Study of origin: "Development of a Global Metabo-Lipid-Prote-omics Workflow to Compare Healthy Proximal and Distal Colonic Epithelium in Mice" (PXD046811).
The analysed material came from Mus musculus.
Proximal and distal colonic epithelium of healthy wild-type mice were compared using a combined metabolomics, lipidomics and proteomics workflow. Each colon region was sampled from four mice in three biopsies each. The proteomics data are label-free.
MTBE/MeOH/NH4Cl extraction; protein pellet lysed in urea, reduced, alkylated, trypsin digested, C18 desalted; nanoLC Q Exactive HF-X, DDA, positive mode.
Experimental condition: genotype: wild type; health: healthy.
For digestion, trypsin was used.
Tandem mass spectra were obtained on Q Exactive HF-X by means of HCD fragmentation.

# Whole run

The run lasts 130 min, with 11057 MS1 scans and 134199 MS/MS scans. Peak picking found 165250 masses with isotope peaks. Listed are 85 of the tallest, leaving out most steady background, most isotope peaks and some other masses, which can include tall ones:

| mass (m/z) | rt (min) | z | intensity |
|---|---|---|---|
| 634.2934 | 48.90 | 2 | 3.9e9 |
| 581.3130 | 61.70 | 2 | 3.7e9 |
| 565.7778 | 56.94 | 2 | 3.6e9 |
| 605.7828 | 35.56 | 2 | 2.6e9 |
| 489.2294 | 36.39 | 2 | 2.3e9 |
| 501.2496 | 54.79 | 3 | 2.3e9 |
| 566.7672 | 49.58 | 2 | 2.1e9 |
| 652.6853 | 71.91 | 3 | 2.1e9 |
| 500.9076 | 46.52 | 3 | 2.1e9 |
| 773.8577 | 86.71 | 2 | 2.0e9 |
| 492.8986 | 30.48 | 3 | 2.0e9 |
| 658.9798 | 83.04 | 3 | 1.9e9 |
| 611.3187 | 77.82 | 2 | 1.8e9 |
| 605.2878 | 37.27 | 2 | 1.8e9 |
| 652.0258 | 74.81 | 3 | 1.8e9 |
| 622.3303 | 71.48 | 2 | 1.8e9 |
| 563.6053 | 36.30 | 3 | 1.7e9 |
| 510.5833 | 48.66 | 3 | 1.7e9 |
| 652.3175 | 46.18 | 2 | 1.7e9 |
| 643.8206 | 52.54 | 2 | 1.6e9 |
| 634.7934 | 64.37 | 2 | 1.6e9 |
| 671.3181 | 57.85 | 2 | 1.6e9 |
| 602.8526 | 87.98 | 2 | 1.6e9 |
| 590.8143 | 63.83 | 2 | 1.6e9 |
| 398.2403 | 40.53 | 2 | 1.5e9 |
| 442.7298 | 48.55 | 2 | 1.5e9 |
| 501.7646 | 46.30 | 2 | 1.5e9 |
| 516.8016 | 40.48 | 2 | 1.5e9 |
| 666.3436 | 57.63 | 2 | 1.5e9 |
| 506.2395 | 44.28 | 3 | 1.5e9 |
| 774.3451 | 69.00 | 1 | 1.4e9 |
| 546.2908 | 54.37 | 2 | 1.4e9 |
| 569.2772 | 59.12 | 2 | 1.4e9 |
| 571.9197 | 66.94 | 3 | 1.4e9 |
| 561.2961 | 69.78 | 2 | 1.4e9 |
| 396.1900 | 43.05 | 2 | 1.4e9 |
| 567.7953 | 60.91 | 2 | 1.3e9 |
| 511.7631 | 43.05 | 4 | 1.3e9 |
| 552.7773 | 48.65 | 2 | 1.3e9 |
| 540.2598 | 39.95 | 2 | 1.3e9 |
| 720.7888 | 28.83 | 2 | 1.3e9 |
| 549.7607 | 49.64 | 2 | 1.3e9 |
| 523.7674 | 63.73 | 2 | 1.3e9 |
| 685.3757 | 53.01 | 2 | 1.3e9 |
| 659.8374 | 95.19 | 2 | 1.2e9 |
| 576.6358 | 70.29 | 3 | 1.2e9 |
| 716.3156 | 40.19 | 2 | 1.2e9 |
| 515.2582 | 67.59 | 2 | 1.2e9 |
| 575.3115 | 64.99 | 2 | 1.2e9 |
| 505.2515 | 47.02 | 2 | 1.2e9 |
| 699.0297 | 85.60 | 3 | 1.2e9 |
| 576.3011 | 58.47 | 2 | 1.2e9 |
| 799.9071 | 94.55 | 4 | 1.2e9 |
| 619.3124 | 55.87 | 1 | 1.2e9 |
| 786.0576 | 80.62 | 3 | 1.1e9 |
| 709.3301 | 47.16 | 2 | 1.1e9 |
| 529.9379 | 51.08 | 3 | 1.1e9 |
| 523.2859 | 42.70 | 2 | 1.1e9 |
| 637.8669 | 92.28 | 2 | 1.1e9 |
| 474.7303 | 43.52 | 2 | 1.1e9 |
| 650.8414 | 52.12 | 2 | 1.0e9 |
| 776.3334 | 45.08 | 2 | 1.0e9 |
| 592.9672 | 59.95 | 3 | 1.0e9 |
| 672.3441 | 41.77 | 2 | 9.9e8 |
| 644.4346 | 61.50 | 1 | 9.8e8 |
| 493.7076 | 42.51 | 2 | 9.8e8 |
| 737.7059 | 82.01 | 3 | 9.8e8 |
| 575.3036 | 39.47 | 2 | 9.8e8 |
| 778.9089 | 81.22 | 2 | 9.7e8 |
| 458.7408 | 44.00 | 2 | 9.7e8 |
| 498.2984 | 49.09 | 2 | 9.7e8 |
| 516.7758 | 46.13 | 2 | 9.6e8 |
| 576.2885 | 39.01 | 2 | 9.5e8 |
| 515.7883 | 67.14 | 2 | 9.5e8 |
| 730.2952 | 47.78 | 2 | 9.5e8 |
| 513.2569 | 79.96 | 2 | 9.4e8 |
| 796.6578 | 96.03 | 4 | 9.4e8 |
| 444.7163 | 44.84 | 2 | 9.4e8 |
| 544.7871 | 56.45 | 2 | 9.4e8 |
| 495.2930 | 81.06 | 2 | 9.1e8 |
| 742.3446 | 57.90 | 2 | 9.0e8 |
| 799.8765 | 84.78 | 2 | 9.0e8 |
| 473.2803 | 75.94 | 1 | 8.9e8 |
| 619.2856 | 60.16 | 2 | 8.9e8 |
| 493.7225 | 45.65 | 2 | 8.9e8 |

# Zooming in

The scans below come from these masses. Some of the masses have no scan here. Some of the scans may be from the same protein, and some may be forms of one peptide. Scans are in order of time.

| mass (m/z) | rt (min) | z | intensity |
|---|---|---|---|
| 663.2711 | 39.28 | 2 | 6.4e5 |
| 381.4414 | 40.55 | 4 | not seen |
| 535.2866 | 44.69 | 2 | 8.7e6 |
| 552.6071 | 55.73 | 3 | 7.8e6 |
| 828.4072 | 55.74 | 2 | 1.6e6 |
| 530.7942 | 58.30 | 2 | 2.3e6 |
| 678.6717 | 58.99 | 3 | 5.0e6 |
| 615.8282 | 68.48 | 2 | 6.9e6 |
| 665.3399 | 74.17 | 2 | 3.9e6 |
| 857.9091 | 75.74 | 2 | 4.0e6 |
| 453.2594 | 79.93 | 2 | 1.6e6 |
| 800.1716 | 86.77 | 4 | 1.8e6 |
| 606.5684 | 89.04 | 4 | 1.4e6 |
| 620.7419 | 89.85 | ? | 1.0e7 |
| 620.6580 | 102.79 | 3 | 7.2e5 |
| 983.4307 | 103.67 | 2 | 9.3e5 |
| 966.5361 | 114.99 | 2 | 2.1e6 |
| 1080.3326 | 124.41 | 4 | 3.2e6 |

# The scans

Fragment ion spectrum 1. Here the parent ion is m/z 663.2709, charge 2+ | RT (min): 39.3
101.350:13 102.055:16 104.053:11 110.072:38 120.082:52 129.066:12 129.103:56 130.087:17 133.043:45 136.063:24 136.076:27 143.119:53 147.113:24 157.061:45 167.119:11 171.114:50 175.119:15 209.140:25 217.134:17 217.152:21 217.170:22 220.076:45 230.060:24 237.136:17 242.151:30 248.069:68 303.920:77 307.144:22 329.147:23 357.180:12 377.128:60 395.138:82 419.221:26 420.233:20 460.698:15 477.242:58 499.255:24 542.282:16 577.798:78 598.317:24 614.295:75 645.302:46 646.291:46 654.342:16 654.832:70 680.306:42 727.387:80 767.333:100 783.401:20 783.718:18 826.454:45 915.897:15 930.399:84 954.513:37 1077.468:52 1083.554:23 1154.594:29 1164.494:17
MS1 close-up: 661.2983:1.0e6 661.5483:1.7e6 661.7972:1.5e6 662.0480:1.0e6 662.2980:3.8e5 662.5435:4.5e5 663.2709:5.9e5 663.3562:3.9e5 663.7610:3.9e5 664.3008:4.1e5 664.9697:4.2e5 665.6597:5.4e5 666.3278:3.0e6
Fragment annotation: y1 +K 147.113; y4 +SGQ 419.221; y6 +TC[Carbamidomethyl] 680.306; y7 +S 767.333; y8 +Y 930.399; y9 +F 1077.468; y10 +S 1164.494; b2 +C[Carbamidomethyl]S 248.069; b3 +F 395.138; y1-H2O 129.103; y1-NH3 130.087; b2-H2O 230.060; b3-H2O 377.128; a1 133.043; a2 220.076; imm F 120.082; imm Y 136.076
Best match: C[Carbamidomethyl]SFYSTC[Carbamidomethyl]SGQK as its M+1 isotope [99%]
Source protein: Plakophilin-1 (Pkp1, P97350)

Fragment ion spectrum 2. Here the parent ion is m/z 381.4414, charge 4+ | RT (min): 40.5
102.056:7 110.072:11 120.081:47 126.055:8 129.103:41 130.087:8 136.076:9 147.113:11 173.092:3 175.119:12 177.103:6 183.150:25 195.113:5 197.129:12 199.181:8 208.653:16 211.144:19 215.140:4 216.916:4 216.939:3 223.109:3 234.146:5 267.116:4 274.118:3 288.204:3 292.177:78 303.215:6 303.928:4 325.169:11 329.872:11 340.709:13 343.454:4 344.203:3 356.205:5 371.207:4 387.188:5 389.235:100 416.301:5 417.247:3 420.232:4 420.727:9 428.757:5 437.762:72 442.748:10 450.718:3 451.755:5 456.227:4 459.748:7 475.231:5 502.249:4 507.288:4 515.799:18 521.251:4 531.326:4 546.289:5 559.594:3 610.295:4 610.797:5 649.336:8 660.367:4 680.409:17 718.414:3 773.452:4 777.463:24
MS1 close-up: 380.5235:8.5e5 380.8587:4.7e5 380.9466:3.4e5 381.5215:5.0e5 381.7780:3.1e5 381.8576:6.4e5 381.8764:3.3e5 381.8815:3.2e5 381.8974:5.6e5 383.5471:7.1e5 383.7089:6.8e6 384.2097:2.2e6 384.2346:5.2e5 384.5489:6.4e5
Fragment annotation: y1 +R 175.119; y2 +K 303.215; y3 +L 416.301; y3++ 208.653; y4 +D 531.326; y10++ 610.295; y11+++ +F 456.227; y12+++ +G 475.231; a2 129.103; imm E 102.056; imm F 120.081; y10++ iso1 610.797
Best match: VGFC[Carbamidomethyl]RGEADDLKR [99%]
Source protein: Nidogen-2 (Nid2, O88322)

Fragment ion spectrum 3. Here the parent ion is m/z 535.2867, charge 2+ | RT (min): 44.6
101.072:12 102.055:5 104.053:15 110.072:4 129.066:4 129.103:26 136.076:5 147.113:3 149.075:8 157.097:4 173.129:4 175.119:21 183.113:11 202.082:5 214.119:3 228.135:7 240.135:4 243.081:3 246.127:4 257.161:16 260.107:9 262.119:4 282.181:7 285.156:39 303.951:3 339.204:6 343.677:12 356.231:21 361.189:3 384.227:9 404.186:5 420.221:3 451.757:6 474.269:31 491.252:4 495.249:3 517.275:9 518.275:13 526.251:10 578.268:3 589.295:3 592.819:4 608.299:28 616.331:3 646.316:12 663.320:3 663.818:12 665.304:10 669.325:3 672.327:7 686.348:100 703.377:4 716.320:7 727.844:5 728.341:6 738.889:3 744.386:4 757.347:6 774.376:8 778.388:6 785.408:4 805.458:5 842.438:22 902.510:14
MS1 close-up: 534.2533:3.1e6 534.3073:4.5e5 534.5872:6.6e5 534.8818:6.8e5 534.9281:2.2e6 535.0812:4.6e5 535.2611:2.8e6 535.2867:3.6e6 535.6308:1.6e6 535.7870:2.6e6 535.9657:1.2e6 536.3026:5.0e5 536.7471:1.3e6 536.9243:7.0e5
Fragment annotation: y1 +R 175.119; y4 +TPT 474.269; y5 +D 589.295; y6 +P 686.348; y6++ 343.677; y8 +GV 842.438; b2 +GA 129.066; b3 +V 228.135; b4 +G 285.156; b5 +V 384.227; y6-NH3 669.325; a2 101.072; a4 257.161; a5 356.231; int VG-CO 129.103; int VG 157.097
Best match: GAVGVPDTPTR [99%]
Source protein: Integrin beta-4 (Itgb4, A2A863)

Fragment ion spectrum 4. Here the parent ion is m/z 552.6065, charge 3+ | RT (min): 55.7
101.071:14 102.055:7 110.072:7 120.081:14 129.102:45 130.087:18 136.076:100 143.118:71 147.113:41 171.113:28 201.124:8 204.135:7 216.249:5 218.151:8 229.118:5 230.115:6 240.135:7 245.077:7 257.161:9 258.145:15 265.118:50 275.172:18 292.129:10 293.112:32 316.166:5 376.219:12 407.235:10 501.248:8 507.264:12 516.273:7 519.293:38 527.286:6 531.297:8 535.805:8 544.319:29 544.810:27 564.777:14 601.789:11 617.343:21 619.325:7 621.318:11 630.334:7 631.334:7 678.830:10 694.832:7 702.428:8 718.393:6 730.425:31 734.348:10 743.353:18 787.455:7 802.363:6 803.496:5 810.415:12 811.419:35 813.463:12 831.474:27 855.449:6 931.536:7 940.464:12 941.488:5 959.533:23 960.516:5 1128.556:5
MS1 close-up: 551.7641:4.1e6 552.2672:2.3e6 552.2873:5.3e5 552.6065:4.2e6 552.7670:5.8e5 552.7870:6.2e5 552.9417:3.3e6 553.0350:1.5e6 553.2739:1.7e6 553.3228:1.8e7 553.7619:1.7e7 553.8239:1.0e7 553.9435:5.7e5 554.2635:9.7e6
Fragment annotation: y1 +K 147.113; y2 +A 218.151; y5 +C[Carbamidomethyl]QL 619.325; y6 +V 718.393; y7 +H 855.449; y9++ +GT 507.264; y10 +D 1128.556; y10++ 564.777; y11++ +I 621.318; y12++ +D 678.830; y13++ +E 743.353; b2 +AV 171.113; y1-H2O 129.102; y1-NH3 130.087; y2-NH3 201.124; y13-H2O++ 734.348; a2 143.118; int VC[Carbamidomethyl]QL 501.248; imm Q 101.071; imm E 102.055; imm H 110.072
Best match: AVEDIDGTHVC[Carbamidomethyl]QLAK [99%]
Source protein: Integrin beta-4 (Itgb4, A2A863)

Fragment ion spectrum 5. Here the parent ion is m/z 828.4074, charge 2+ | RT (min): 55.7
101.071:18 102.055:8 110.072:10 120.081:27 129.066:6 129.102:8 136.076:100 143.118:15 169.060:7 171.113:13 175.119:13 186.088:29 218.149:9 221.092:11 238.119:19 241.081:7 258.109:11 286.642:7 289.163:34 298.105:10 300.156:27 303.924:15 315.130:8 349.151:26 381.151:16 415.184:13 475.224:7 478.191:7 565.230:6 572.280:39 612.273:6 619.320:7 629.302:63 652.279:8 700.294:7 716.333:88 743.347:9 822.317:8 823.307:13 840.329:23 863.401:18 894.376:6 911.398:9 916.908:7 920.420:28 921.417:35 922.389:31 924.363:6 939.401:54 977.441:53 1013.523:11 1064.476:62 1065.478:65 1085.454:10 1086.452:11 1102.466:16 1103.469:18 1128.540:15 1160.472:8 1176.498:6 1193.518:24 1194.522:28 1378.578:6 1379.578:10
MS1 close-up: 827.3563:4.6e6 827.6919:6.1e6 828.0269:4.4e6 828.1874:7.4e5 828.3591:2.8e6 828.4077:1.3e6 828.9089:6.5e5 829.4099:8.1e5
Same neutral mass as scan 4, in a different charge state and at about the same time. Shared peaks include that scan's b2, y2, y5, y10 and y13++.
Fragment annotation: y2 +AK 218.149; y5 +C[Carbamidomethyl]QL 619.320; y9 1013.523; y10 +D 1128.540; y13++ +EDI 743.347; b2 +AV 171.113; b3 +E 300.156; b4 +D 415.184; y1-H2O 129.102; b9-H2O 920.420; a2 143.118; imm Q 101.071; imm E 102.055; imm H 110.072
Best match: AVEDIDGTHVC[Carbamidomethyl]QLAK [90%]
Source protein: Integrin beta-4 (Itgb4, A2A863)
Probable co-eluting peptide: QDHPSSMGVYGQESGGFSGPGENR (3+), giving y1 175.119; y2 289.163; b3 381.151; y4 475.224; y5 572.280; y6 629.302; y7 716.333; b8 840.329; y8 863.401; b9 939.401; y10 977.441; y11 1064.476; b10 1102.466; y12 1193.518

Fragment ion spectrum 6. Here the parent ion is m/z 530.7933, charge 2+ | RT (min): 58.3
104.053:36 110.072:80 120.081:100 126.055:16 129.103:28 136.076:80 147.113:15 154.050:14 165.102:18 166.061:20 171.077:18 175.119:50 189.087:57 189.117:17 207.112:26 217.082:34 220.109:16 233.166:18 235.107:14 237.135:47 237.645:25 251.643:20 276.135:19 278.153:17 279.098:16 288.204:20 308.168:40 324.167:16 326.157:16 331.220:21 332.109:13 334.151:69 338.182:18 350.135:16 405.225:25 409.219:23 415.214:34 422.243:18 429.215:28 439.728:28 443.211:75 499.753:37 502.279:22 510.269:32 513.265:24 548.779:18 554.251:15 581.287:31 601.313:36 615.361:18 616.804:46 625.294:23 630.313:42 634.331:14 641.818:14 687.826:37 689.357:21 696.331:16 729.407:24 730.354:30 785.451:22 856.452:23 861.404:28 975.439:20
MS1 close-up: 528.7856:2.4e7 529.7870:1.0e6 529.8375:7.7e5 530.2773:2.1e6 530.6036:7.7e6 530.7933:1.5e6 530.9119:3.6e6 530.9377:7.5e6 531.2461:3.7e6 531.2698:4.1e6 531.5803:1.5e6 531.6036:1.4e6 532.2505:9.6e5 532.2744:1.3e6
Fragment annotation: y1 +K 147.113; y7 785.451; b2 +FQ 276.135; y1-H2O 129.103; imm F 120.081
Best match: FQVQLSNPK [90%]
Source protein: Integrin beta-4 (Itgb4, A2A863)
Probable co-eluting peptide: VHAPPINMESVHMK (3+), giving b2 237.135; y2 278.153; b4 405.225; y3 415.214; b5 502.279; y5 601.313; b6 615.361; b7 729.407; y6 730.354; y8 975.439

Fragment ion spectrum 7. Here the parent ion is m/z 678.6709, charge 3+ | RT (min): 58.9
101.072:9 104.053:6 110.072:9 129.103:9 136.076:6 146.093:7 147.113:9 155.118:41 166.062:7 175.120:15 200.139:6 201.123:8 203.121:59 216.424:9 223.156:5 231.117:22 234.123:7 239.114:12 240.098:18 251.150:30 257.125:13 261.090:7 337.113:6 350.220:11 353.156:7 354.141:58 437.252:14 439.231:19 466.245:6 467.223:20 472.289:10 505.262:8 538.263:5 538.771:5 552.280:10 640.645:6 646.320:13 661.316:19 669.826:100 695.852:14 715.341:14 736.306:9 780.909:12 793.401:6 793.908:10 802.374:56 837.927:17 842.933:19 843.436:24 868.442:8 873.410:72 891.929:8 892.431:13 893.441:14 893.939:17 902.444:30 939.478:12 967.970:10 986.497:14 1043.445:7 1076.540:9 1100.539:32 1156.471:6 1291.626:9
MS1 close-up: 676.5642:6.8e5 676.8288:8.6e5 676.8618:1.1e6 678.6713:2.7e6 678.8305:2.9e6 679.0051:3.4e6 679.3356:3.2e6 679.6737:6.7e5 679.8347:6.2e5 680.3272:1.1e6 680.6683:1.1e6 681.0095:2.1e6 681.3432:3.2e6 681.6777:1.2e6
Fragment annotation: y1 +K 147.113; y5 505.262; y8 +YTV 868.442; y9 +A 939.478; y10 +H 1076.540; y10++ 538.771; y12 +SQ 1291.626; y12++ 646.320; y13++ +V 695.852; y15++ +GL 780.909; y16++ +N 837.927; y17++ +E 902.444; y18++ +M 967.970; b2 +VM 231.117; y1-H2O 129.103; y17-H2O++ 893.441; y17-NH3++ 893.939; a2 203.121; int SQH 353.156; imm Q 101.072; imm M 104.053; imm H 110.072; imm Y 136.076
Best match: VMENGLVSQHAYTVTGAEK [99%]
Source protein: Calpain-13 (Capn13, Q3UW68)

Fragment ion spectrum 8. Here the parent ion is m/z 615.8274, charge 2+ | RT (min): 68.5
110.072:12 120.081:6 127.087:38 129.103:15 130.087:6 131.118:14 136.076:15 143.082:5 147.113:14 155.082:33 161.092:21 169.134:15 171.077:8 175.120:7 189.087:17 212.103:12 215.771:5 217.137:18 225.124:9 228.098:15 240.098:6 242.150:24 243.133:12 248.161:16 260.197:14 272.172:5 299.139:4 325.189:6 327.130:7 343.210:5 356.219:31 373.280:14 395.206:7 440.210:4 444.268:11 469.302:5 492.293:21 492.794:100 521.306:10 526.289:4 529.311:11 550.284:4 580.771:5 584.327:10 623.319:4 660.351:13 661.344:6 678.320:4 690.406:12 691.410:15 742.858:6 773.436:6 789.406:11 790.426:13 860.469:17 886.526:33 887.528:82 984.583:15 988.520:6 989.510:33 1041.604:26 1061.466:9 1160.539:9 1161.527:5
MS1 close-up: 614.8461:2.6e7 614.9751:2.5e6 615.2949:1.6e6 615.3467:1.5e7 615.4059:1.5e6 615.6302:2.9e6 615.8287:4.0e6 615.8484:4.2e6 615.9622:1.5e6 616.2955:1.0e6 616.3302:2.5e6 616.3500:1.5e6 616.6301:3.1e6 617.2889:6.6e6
Fragment annotation: y1 +R 175.120; y2 +P 272.172; y3 +A 343.210; y5 +SV 529.311; y6 +M 660.351; y7 +L 773.436; y8 +S 860.469; y9 +E 989.510; b2 +LQ 242.150; y10-H2O++ 550.284; b2-NH3 225.124
Best match: LQESLMSVAPR [90%]
Source protein: 4-aminobutyrate aminotransferase, mitochondrial (Abat, P61922)

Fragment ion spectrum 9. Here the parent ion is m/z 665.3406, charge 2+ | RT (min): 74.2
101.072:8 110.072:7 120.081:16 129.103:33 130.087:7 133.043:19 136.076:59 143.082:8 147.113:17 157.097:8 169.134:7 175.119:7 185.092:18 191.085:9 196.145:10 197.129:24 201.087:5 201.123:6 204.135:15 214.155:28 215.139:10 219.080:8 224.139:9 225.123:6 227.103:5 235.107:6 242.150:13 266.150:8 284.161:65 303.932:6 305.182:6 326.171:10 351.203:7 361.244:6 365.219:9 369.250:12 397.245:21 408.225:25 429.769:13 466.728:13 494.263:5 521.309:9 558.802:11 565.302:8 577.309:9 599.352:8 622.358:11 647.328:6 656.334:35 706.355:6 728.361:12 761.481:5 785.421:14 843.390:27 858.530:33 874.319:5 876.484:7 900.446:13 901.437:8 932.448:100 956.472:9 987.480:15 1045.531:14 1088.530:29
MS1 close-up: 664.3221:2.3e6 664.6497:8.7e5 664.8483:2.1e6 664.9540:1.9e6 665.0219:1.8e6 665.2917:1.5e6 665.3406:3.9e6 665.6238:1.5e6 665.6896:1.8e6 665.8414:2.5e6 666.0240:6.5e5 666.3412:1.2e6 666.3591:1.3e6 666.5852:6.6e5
Fragment annotation: y1 +K 147.113; y2 +G 204.135; y3 +F 351.203; y4 +G 408.225; y5 +I 521.309; y6 +T 622.358; y7 +Y 785.421; y8 +D 900.446; y9 +S 987.480; y10 +T 1088.530; b2 +QL 242.150; y1-H2O 129.103; y1-NH3 130.087; b2-H2O 224.139; b2-NH3 225.123; b3-NH3 326.171; a1 101.072; a2 214.155; precursor-H2O++ 656.334; imm F 120.081; imm Y 136.076
Best match: QLTSDYTIGFGK [99%]
Source protein: Integrin beta-4 (Itgb4, A2A863)
Probable co-eluting peptide: SPVLPEEAPFSR (2+), giving y1 175.119; b2 185.092; b3 284.161; b4 397.245; y5 577.309; y6 706.355; y8 932.448; y9 1045.531

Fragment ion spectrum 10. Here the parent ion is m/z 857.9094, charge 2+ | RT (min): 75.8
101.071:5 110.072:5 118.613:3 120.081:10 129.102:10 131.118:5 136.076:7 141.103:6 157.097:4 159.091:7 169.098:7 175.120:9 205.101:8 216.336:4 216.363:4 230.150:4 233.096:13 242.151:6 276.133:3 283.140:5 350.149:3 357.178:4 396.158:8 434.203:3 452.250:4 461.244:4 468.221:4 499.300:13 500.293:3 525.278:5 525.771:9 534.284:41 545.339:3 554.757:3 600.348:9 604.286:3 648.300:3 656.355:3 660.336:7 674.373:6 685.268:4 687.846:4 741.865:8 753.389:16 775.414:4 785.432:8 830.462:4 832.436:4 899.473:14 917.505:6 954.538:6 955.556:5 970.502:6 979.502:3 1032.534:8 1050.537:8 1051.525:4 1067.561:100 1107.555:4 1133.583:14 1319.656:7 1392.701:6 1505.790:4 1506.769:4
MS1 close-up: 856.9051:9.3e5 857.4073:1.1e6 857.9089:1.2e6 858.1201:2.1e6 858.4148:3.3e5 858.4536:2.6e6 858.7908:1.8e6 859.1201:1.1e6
Fragment annotation: y1 +R 175.120; y4 +KIE 545.339; y7 +GLD 830.462; y8 +S 917.505; y9 +D 1032.534; y10 +T 1133.583; y11 +W 1319.656; y11++ 660.336; y12++ +Y 741.865; b2 +TM 233.096; b3 +Y 396.158; a2 205.101; imm Y 136.076; imm W 159.091
Best match: TMYWTDSGLDKIER [99%]
Source protein: Nidogen-2 (Nid2, O88322)
Probable co-eluting peptide: TKTETITGFQVDAIPANGQTPVQR (3+), giving b2 230.150; y4 499.300; y5 600.348; b6 674.373; b7 775.414; y7 785.432; b8 832.436; y8 899.473; y9 970.502; y10 1067.561; b13 1392.701; b14 1505.790

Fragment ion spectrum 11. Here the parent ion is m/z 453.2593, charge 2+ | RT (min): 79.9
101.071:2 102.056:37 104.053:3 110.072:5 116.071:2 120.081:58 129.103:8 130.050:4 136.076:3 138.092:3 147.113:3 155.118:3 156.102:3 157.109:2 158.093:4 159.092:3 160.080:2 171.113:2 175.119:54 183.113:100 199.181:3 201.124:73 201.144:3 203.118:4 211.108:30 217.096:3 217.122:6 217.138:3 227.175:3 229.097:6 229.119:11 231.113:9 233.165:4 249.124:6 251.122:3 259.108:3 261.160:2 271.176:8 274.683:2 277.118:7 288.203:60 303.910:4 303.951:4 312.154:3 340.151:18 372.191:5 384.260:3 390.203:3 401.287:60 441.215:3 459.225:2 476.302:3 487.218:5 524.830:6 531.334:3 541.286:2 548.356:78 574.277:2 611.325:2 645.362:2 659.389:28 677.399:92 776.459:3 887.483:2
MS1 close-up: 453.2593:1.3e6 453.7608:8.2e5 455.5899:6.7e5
Fragment annotation: y1 +R 175.119; y2 +L 288.203; y3 +L 401.287; y4 +F 548.356; y4++ 274.683; y5 +E 677.399; b2 +EV 229.119; y1-H2O 157.109; y1-NH3 158.093; y2-NH3 271.176; y3-NH3 384.260; y4-NH3 531.334; y5-H2O 659.389; b2-H2O 211.108; b3-H2O 340.151; b4-H2O 487.218; a1 102.056; a2 201.124; int LL-CO 199.181; int LL 227.175; int FL-CO 233.165; int EF-CO 249.124; int EF-H2O 259.108; int FL 261.160; int EF 277.118; int EFL-H2O 372.191; int EFL 390.203; imm F 120.081
Best match: EVEFLLR [99%]
Source protein: Calpain-13 (Capn13, Q3UW68)

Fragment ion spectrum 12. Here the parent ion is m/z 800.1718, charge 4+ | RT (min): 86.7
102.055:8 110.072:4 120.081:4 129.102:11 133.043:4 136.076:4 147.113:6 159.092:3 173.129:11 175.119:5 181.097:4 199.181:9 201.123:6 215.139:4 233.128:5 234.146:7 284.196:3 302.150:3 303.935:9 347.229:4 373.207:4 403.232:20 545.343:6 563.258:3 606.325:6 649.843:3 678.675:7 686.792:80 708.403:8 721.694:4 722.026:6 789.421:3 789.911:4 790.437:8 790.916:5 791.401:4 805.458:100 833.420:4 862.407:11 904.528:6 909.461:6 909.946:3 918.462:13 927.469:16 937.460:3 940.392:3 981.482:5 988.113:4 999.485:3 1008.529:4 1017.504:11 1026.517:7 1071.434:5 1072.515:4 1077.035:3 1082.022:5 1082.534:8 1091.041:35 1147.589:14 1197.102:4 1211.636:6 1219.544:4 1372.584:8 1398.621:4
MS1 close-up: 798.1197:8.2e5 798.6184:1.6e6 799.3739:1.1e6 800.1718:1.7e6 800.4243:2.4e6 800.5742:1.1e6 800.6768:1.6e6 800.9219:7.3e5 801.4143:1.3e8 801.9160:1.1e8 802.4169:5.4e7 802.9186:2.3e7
Fragment annotation: y1 +R 175.119; y5 545.343; y6 +Y 708.403; y7 +P 805.458; y7++ 403.232; y8 +V 904.528; b2 +IT 215.139; b15++ 789.911; b16++ +S 833.420; b18++ +TS 927.469; b20++ +PT 1026.517; b21++ +E 1091.041; b22++ +L 1147.589; b23++ +V 1197.102; b29+++ 1008.529; b18-H2O++ 918.462; b20-H2O++ 1017.504; b21-H2O++ 1082.022; b21-NH3++ 1082.534; int LS-CO 173.129; int LS 201.123; int PGF 302.150; imm E 102.055; imm H 110.072; imm F 120.081; imm Y 136.076
Best match: ITNNVQRPGFATHAASTSPTELVPYGLSLR [90%]
Source protein: Integrin beta-4 (Itgb4, A2A863)

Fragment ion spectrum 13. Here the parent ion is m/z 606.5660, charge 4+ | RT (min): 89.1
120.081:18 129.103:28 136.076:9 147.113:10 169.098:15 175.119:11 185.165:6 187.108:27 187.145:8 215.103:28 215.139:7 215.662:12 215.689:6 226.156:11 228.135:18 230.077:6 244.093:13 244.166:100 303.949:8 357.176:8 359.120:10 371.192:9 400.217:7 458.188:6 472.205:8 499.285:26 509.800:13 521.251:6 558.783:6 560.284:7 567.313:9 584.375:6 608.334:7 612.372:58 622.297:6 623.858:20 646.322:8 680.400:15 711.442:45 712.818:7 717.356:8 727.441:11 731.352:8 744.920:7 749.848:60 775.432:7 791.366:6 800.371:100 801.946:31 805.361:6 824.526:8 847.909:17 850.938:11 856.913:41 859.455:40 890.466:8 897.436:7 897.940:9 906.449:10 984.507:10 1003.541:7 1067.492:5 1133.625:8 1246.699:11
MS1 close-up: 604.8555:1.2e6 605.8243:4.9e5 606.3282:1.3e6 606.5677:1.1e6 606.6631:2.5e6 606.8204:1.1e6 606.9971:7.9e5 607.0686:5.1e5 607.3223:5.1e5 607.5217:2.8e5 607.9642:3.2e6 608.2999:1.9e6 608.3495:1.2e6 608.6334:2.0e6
Fragment annotation: y1 +R 175.119; y4 +NTM 521.251; y5 +T 622.297; y10 1067.492; y13++ +GW[Dioxidation]R 749.848; y14++ +T 800.371; y15++ +L 856.913; y16++ +V 906.449; b4 400.217; b5 +V 499.285; b6 +I 612.372; b7 +V 711.442; b8 +L 824.526; y12-NH3++ 712.818; y14-H2O++ 791.366; y15-H2O++ 847.909; y16-H2O++ 897.436; y16-NH3++ 897.940; b2-NH3 169.098; a6 584.375; int DV-CO 187.108; int LT-CO 187.145; int DV 215.103; int LT 215.139; int GDVV 371.192; imm F 120.081
Best match: KGDVVIVLTGW[Dioxidation]RPGSGFTNTMR [35%]
Source protein: Pyruvate kinase PKM (Pkm, P52480), if the peptide is right

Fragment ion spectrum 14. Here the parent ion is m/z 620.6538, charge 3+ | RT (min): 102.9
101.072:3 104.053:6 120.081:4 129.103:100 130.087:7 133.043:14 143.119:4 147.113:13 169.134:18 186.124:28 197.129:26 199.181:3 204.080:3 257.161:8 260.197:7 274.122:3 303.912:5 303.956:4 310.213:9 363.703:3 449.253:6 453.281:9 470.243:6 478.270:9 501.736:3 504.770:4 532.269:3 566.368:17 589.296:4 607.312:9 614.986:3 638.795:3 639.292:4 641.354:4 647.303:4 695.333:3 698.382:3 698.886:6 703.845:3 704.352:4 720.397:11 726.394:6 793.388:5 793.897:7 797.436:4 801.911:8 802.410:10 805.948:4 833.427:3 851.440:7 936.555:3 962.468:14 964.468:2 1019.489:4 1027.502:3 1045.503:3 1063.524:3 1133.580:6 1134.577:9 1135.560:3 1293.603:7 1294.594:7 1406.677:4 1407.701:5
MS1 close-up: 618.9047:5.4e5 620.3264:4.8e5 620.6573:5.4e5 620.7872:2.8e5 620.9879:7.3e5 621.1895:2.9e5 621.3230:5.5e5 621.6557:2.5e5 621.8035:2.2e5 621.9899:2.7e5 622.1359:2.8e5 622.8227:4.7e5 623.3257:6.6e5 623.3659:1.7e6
Fragment annotation: y1 +K 147.113; y2 +I 260.197; y4 +SM 478.270; y5 +E 607.312; y6 +L 720.397; y7 +M 851.440; y8 +Q[Ammonia-loss] 962.468; y9 +T 1063.524; y9++ 532.269; y11 +C[Carbamidomethyl]A 1294.594; y14++ +PVI 802.410; b3 +AGK 257.161; b5 +PV 453.281; b6 +I 566.368; b7 +C[Carbamidomethyl] 726.394; b7++ 363.703; b8 +A 797.436; y1-H2O 129.103; y1-NH3 130.087; y5-H2O 589.296; y7-H2O 833.427; y9-H2O 1045.503; y11-H2O++ 638.795; y11-NH3++ 639.292; y12-H2O++ 695.333; y14-H2O++ 793.388; y14-NH3++ 793.897; b3-H2O++ 120.081; a2 101.072; precursor-NH3+++ 614.986; int PVI 310.213; int PVIC[Carbamidomethyl] 470.243; imm M 104.053; imm C(cam) 133.043
Best match: AGKPVIC[Carbamidomethyl]ATQ[Ammonia-loss]MLESMIK [75%]
Source protein: Pyruvate kinase PKM (Pkm, P52480), if the peptide is right

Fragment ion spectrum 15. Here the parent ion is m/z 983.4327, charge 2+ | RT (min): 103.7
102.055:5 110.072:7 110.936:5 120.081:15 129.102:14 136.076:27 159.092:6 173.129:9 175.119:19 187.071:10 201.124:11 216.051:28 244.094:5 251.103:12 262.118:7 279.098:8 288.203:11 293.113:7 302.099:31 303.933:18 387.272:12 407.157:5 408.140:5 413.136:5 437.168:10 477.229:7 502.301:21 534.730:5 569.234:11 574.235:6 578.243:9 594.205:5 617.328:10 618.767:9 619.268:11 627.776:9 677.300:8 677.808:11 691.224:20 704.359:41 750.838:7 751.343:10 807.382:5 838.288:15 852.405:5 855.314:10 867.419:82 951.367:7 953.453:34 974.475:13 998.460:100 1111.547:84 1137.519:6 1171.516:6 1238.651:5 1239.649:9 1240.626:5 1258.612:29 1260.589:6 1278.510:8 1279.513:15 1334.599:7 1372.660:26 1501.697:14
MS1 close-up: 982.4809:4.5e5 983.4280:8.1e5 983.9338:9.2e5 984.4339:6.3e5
Fragment annotation: y1 +R 175.119; y2 +L 288.203; y3 +V 387.272; y4 +D 502.301; y5 +D 617.328; y6 +S 704.359; y7 +Y 867.419; y8 +M 998.460; y9 +L 1111.547; y10 +F 1258.612; y11 +N 1372.660; y12 +E 1501.697; b2 +GE 187.071; b3 +D 302.099; b5 +YE 594.205; b7 +NF 855.314; b6-NH3 691.224; b7-NH3 838.288; b8-NH3 951.367; int EN 244.094; int YS 251.103; int NF 262.118; int DY 279.098; int YE 293.113; int YEN 407.157; int EDY 408.140; imm E 102.055; imm F 120.081; imm Y 136.076
Best match: GEDYENFLMYSDDVLR [99%]
Source protein: Integrin beta-4 (Itgb4, A2A863)

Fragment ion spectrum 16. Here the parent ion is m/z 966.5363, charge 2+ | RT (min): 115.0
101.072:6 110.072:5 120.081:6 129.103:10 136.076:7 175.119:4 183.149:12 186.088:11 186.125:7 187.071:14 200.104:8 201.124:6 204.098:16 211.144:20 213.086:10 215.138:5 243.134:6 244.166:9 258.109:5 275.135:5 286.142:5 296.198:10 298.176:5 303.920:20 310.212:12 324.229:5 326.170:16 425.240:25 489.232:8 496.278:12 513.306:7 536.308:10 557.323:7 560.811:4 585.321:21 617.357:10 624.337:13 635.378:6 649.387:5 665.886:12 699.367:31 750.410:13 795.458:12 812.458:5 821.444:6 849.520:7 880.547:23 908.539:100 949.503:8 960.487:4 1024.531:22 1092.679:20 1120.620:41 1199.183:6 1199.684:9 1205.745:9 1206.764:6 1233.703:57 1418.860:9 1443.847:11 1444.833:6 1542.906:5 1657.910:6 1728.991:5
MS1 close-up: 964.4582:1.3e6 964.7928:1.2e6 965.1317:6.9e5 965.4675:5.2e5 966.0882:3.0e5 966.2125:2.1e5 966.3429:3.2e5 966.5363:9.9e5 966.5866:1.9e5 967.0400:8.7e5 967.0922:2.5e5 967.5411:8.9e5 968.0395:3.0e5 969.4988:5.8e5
Fragment annotation: y2 +QG 204.098; y3 +A 275.135; y5 +VD 489.232; y7 +PI 699.367; y8 +I 812.458; y10 +PD 1024.531; b5 585.321; b7 +PI 795.458; b8 +I 908.539; b10 +PD 1120.620; b10++ 560.811; b11 +I 1233.703; b11++ 617.357; b12++ +P 665.886; b13 +I 1443.847; b14 +V 1542.906; b15 +D 1657.910; b16 +A 1728.991; y2-H2O 186.088; y2-NH3 187.071; y3-NH3 258.109; a5 557.323; a8 880.547; int IP-CO 183.149; int AQ 200.104; int SI 201.124; int IP 211.144; int PD 213.086; int VDA 286.142; int SIP 298.176; int PIV 310.212; int IPI 324.229; int IPD 326.170; int PIVD 425.240; int PIVDA 496.278; int PIIPD 536.308; int PIVDAQ 624.337; int PDIPIV 635.378; imm Q 101.072
Best match: RPMSIPIIPDIPIVDAQG [99%]
Source protein: Integrin beta-4 (Itgb4, A2A863)

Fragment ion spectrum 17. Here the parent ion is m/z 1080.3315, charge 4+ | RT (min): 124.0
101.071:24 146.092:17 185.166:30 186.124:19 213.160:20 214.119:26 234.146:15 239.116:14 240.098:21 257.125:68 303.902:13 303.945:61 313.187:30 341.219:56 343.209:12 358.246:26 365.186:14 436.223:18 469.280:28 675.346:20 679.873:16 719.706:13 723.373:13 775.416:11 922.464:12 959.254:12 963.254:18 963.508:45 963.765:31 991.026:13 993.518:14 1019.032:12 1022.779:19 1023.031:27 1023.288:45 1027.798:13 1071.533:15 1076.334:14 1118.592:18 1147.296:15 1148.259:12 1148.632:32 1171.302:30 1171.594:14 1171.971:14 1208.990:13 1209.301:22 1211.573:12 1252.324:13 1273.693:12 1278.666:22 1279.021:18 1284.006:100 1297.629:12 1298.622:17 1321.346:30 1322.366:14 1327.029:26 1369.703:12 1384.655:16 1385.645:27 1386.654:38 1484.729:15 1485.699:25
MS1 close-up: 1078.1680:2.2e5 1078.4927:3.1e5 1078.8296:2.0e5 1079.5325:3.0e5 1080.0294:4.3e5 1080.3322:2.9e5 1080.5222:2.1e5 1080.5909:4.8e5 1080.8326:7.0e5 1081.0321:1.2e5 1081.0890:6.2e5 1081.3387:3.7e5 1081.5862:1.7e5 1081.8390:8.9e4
Fragment annotation: y3 +APR 343.209; y12++ 679.873; y19+++ 719.706; y31+++ 1147.296; y33+++ +NA 1208.990; y35+++ +PQ 1284.006; b2 +LV 213.160; b3 +Q 341.219; b4 +Q 469.280; a2 185.166; imm Q 101.071
Best match: LVQQPQNASTFINRPALGILPPENFVDKLQESLMSVAPR [60%]
Source protein: 4-aminobutyrate aminotransferase, mitochondrial (Abat, P61922), if the peptide is right
Probable co-eluting peptide: NVVSQFVSSMSASADVLAMSK (2+), giving b2 214.119; y2 234.146; b3 313.187; y3 365.186; y4 436.223; b6 675.346; y14 1384.655

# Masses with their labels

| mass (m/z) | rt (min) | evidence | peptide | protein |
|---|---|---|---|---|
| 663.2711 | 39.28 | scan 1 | C[Carbamidomethyl]SFYSTC[Carbamidomethyl]SGQK as its M+1 isotope | Pkp1 |
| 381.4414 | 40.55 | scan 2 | VGFC[Carbamidomethyl]RGEADDLKR | Nid2 |
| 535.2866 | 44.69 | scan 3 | GAVGVPDTPTR | Itgb4 |
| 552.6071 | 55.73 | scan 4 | AVEDIDGTHVC[Carbamidomethyl]QLAK | Itgb4 |
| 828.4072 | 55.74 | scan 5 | AVEDIDGTHVC[Carbamidomethyl]QLAK | Itgb4 |
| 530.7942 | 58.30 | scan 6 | FQVQLSNPK | Itgb4 |
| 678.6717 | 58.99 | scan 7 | VMENGLVSQHAYTVTGAEK | Capn13 |
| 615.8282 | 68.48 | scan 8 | LQESLMSVAPR | Abat |
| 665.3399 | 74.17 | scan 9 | QLTSDYTIGFGK | Itgb4 |
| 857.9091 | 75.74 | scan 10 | TMYWTDSGLDKIER | Nid2 |
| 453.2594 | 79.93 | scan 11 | EVEFLLR | Capn13 |
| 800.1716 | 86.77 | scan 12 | ITNNVQRPGFATHAASTSPTELVPYGLSLR | Itgb4 |
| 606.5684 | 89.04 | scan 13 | KGDVVIVLTGW[Dioxidation]RPGSGFTNTMR (only a guess) | Pkm, if the peptide is right |
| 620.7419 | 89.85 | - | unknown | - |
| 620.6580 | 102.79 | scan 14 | AGKPVIC[Carbamidomethyl]ATQ[Ammonia-loss]MLESMIK (uncertain) | Pkm, if the peptide is right |
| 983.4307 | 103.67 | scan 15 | GEDYENFLMYSDDVLR | Itgb4 |
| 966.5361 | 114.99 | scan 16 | RPMSIPIIPDIPIVDAQG | Itgb4 |
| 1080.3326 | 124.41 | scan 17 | LVQQPQNASTFINRPALGILPPENFVDKLQESLMSVAPR (uncertain) | Abat, if the peptide is right |

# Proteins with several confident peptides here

- Scans 2 and 10: 2 peptides of Nidogen-2 (Nid2, O88322). These scans cover residues 226-238 and 1227-1240 of its 1403 residues.
- Scans 3, 4, 5, 6, 9, 12, 15 and 16: 7 peptides of Integrin beta-4 (Itgb4, A2A863). These scans cover residues 163-174, 415-429, 796-825, 1081-1089, 1324-1357 and 1519-1529 of its 1818 residues.
- Scans 7 and 11: 2 peptides of Calpain-13 (Capn13, Q3UW68). These scans cover residues 238-256 and 461-467 of its 665 residues.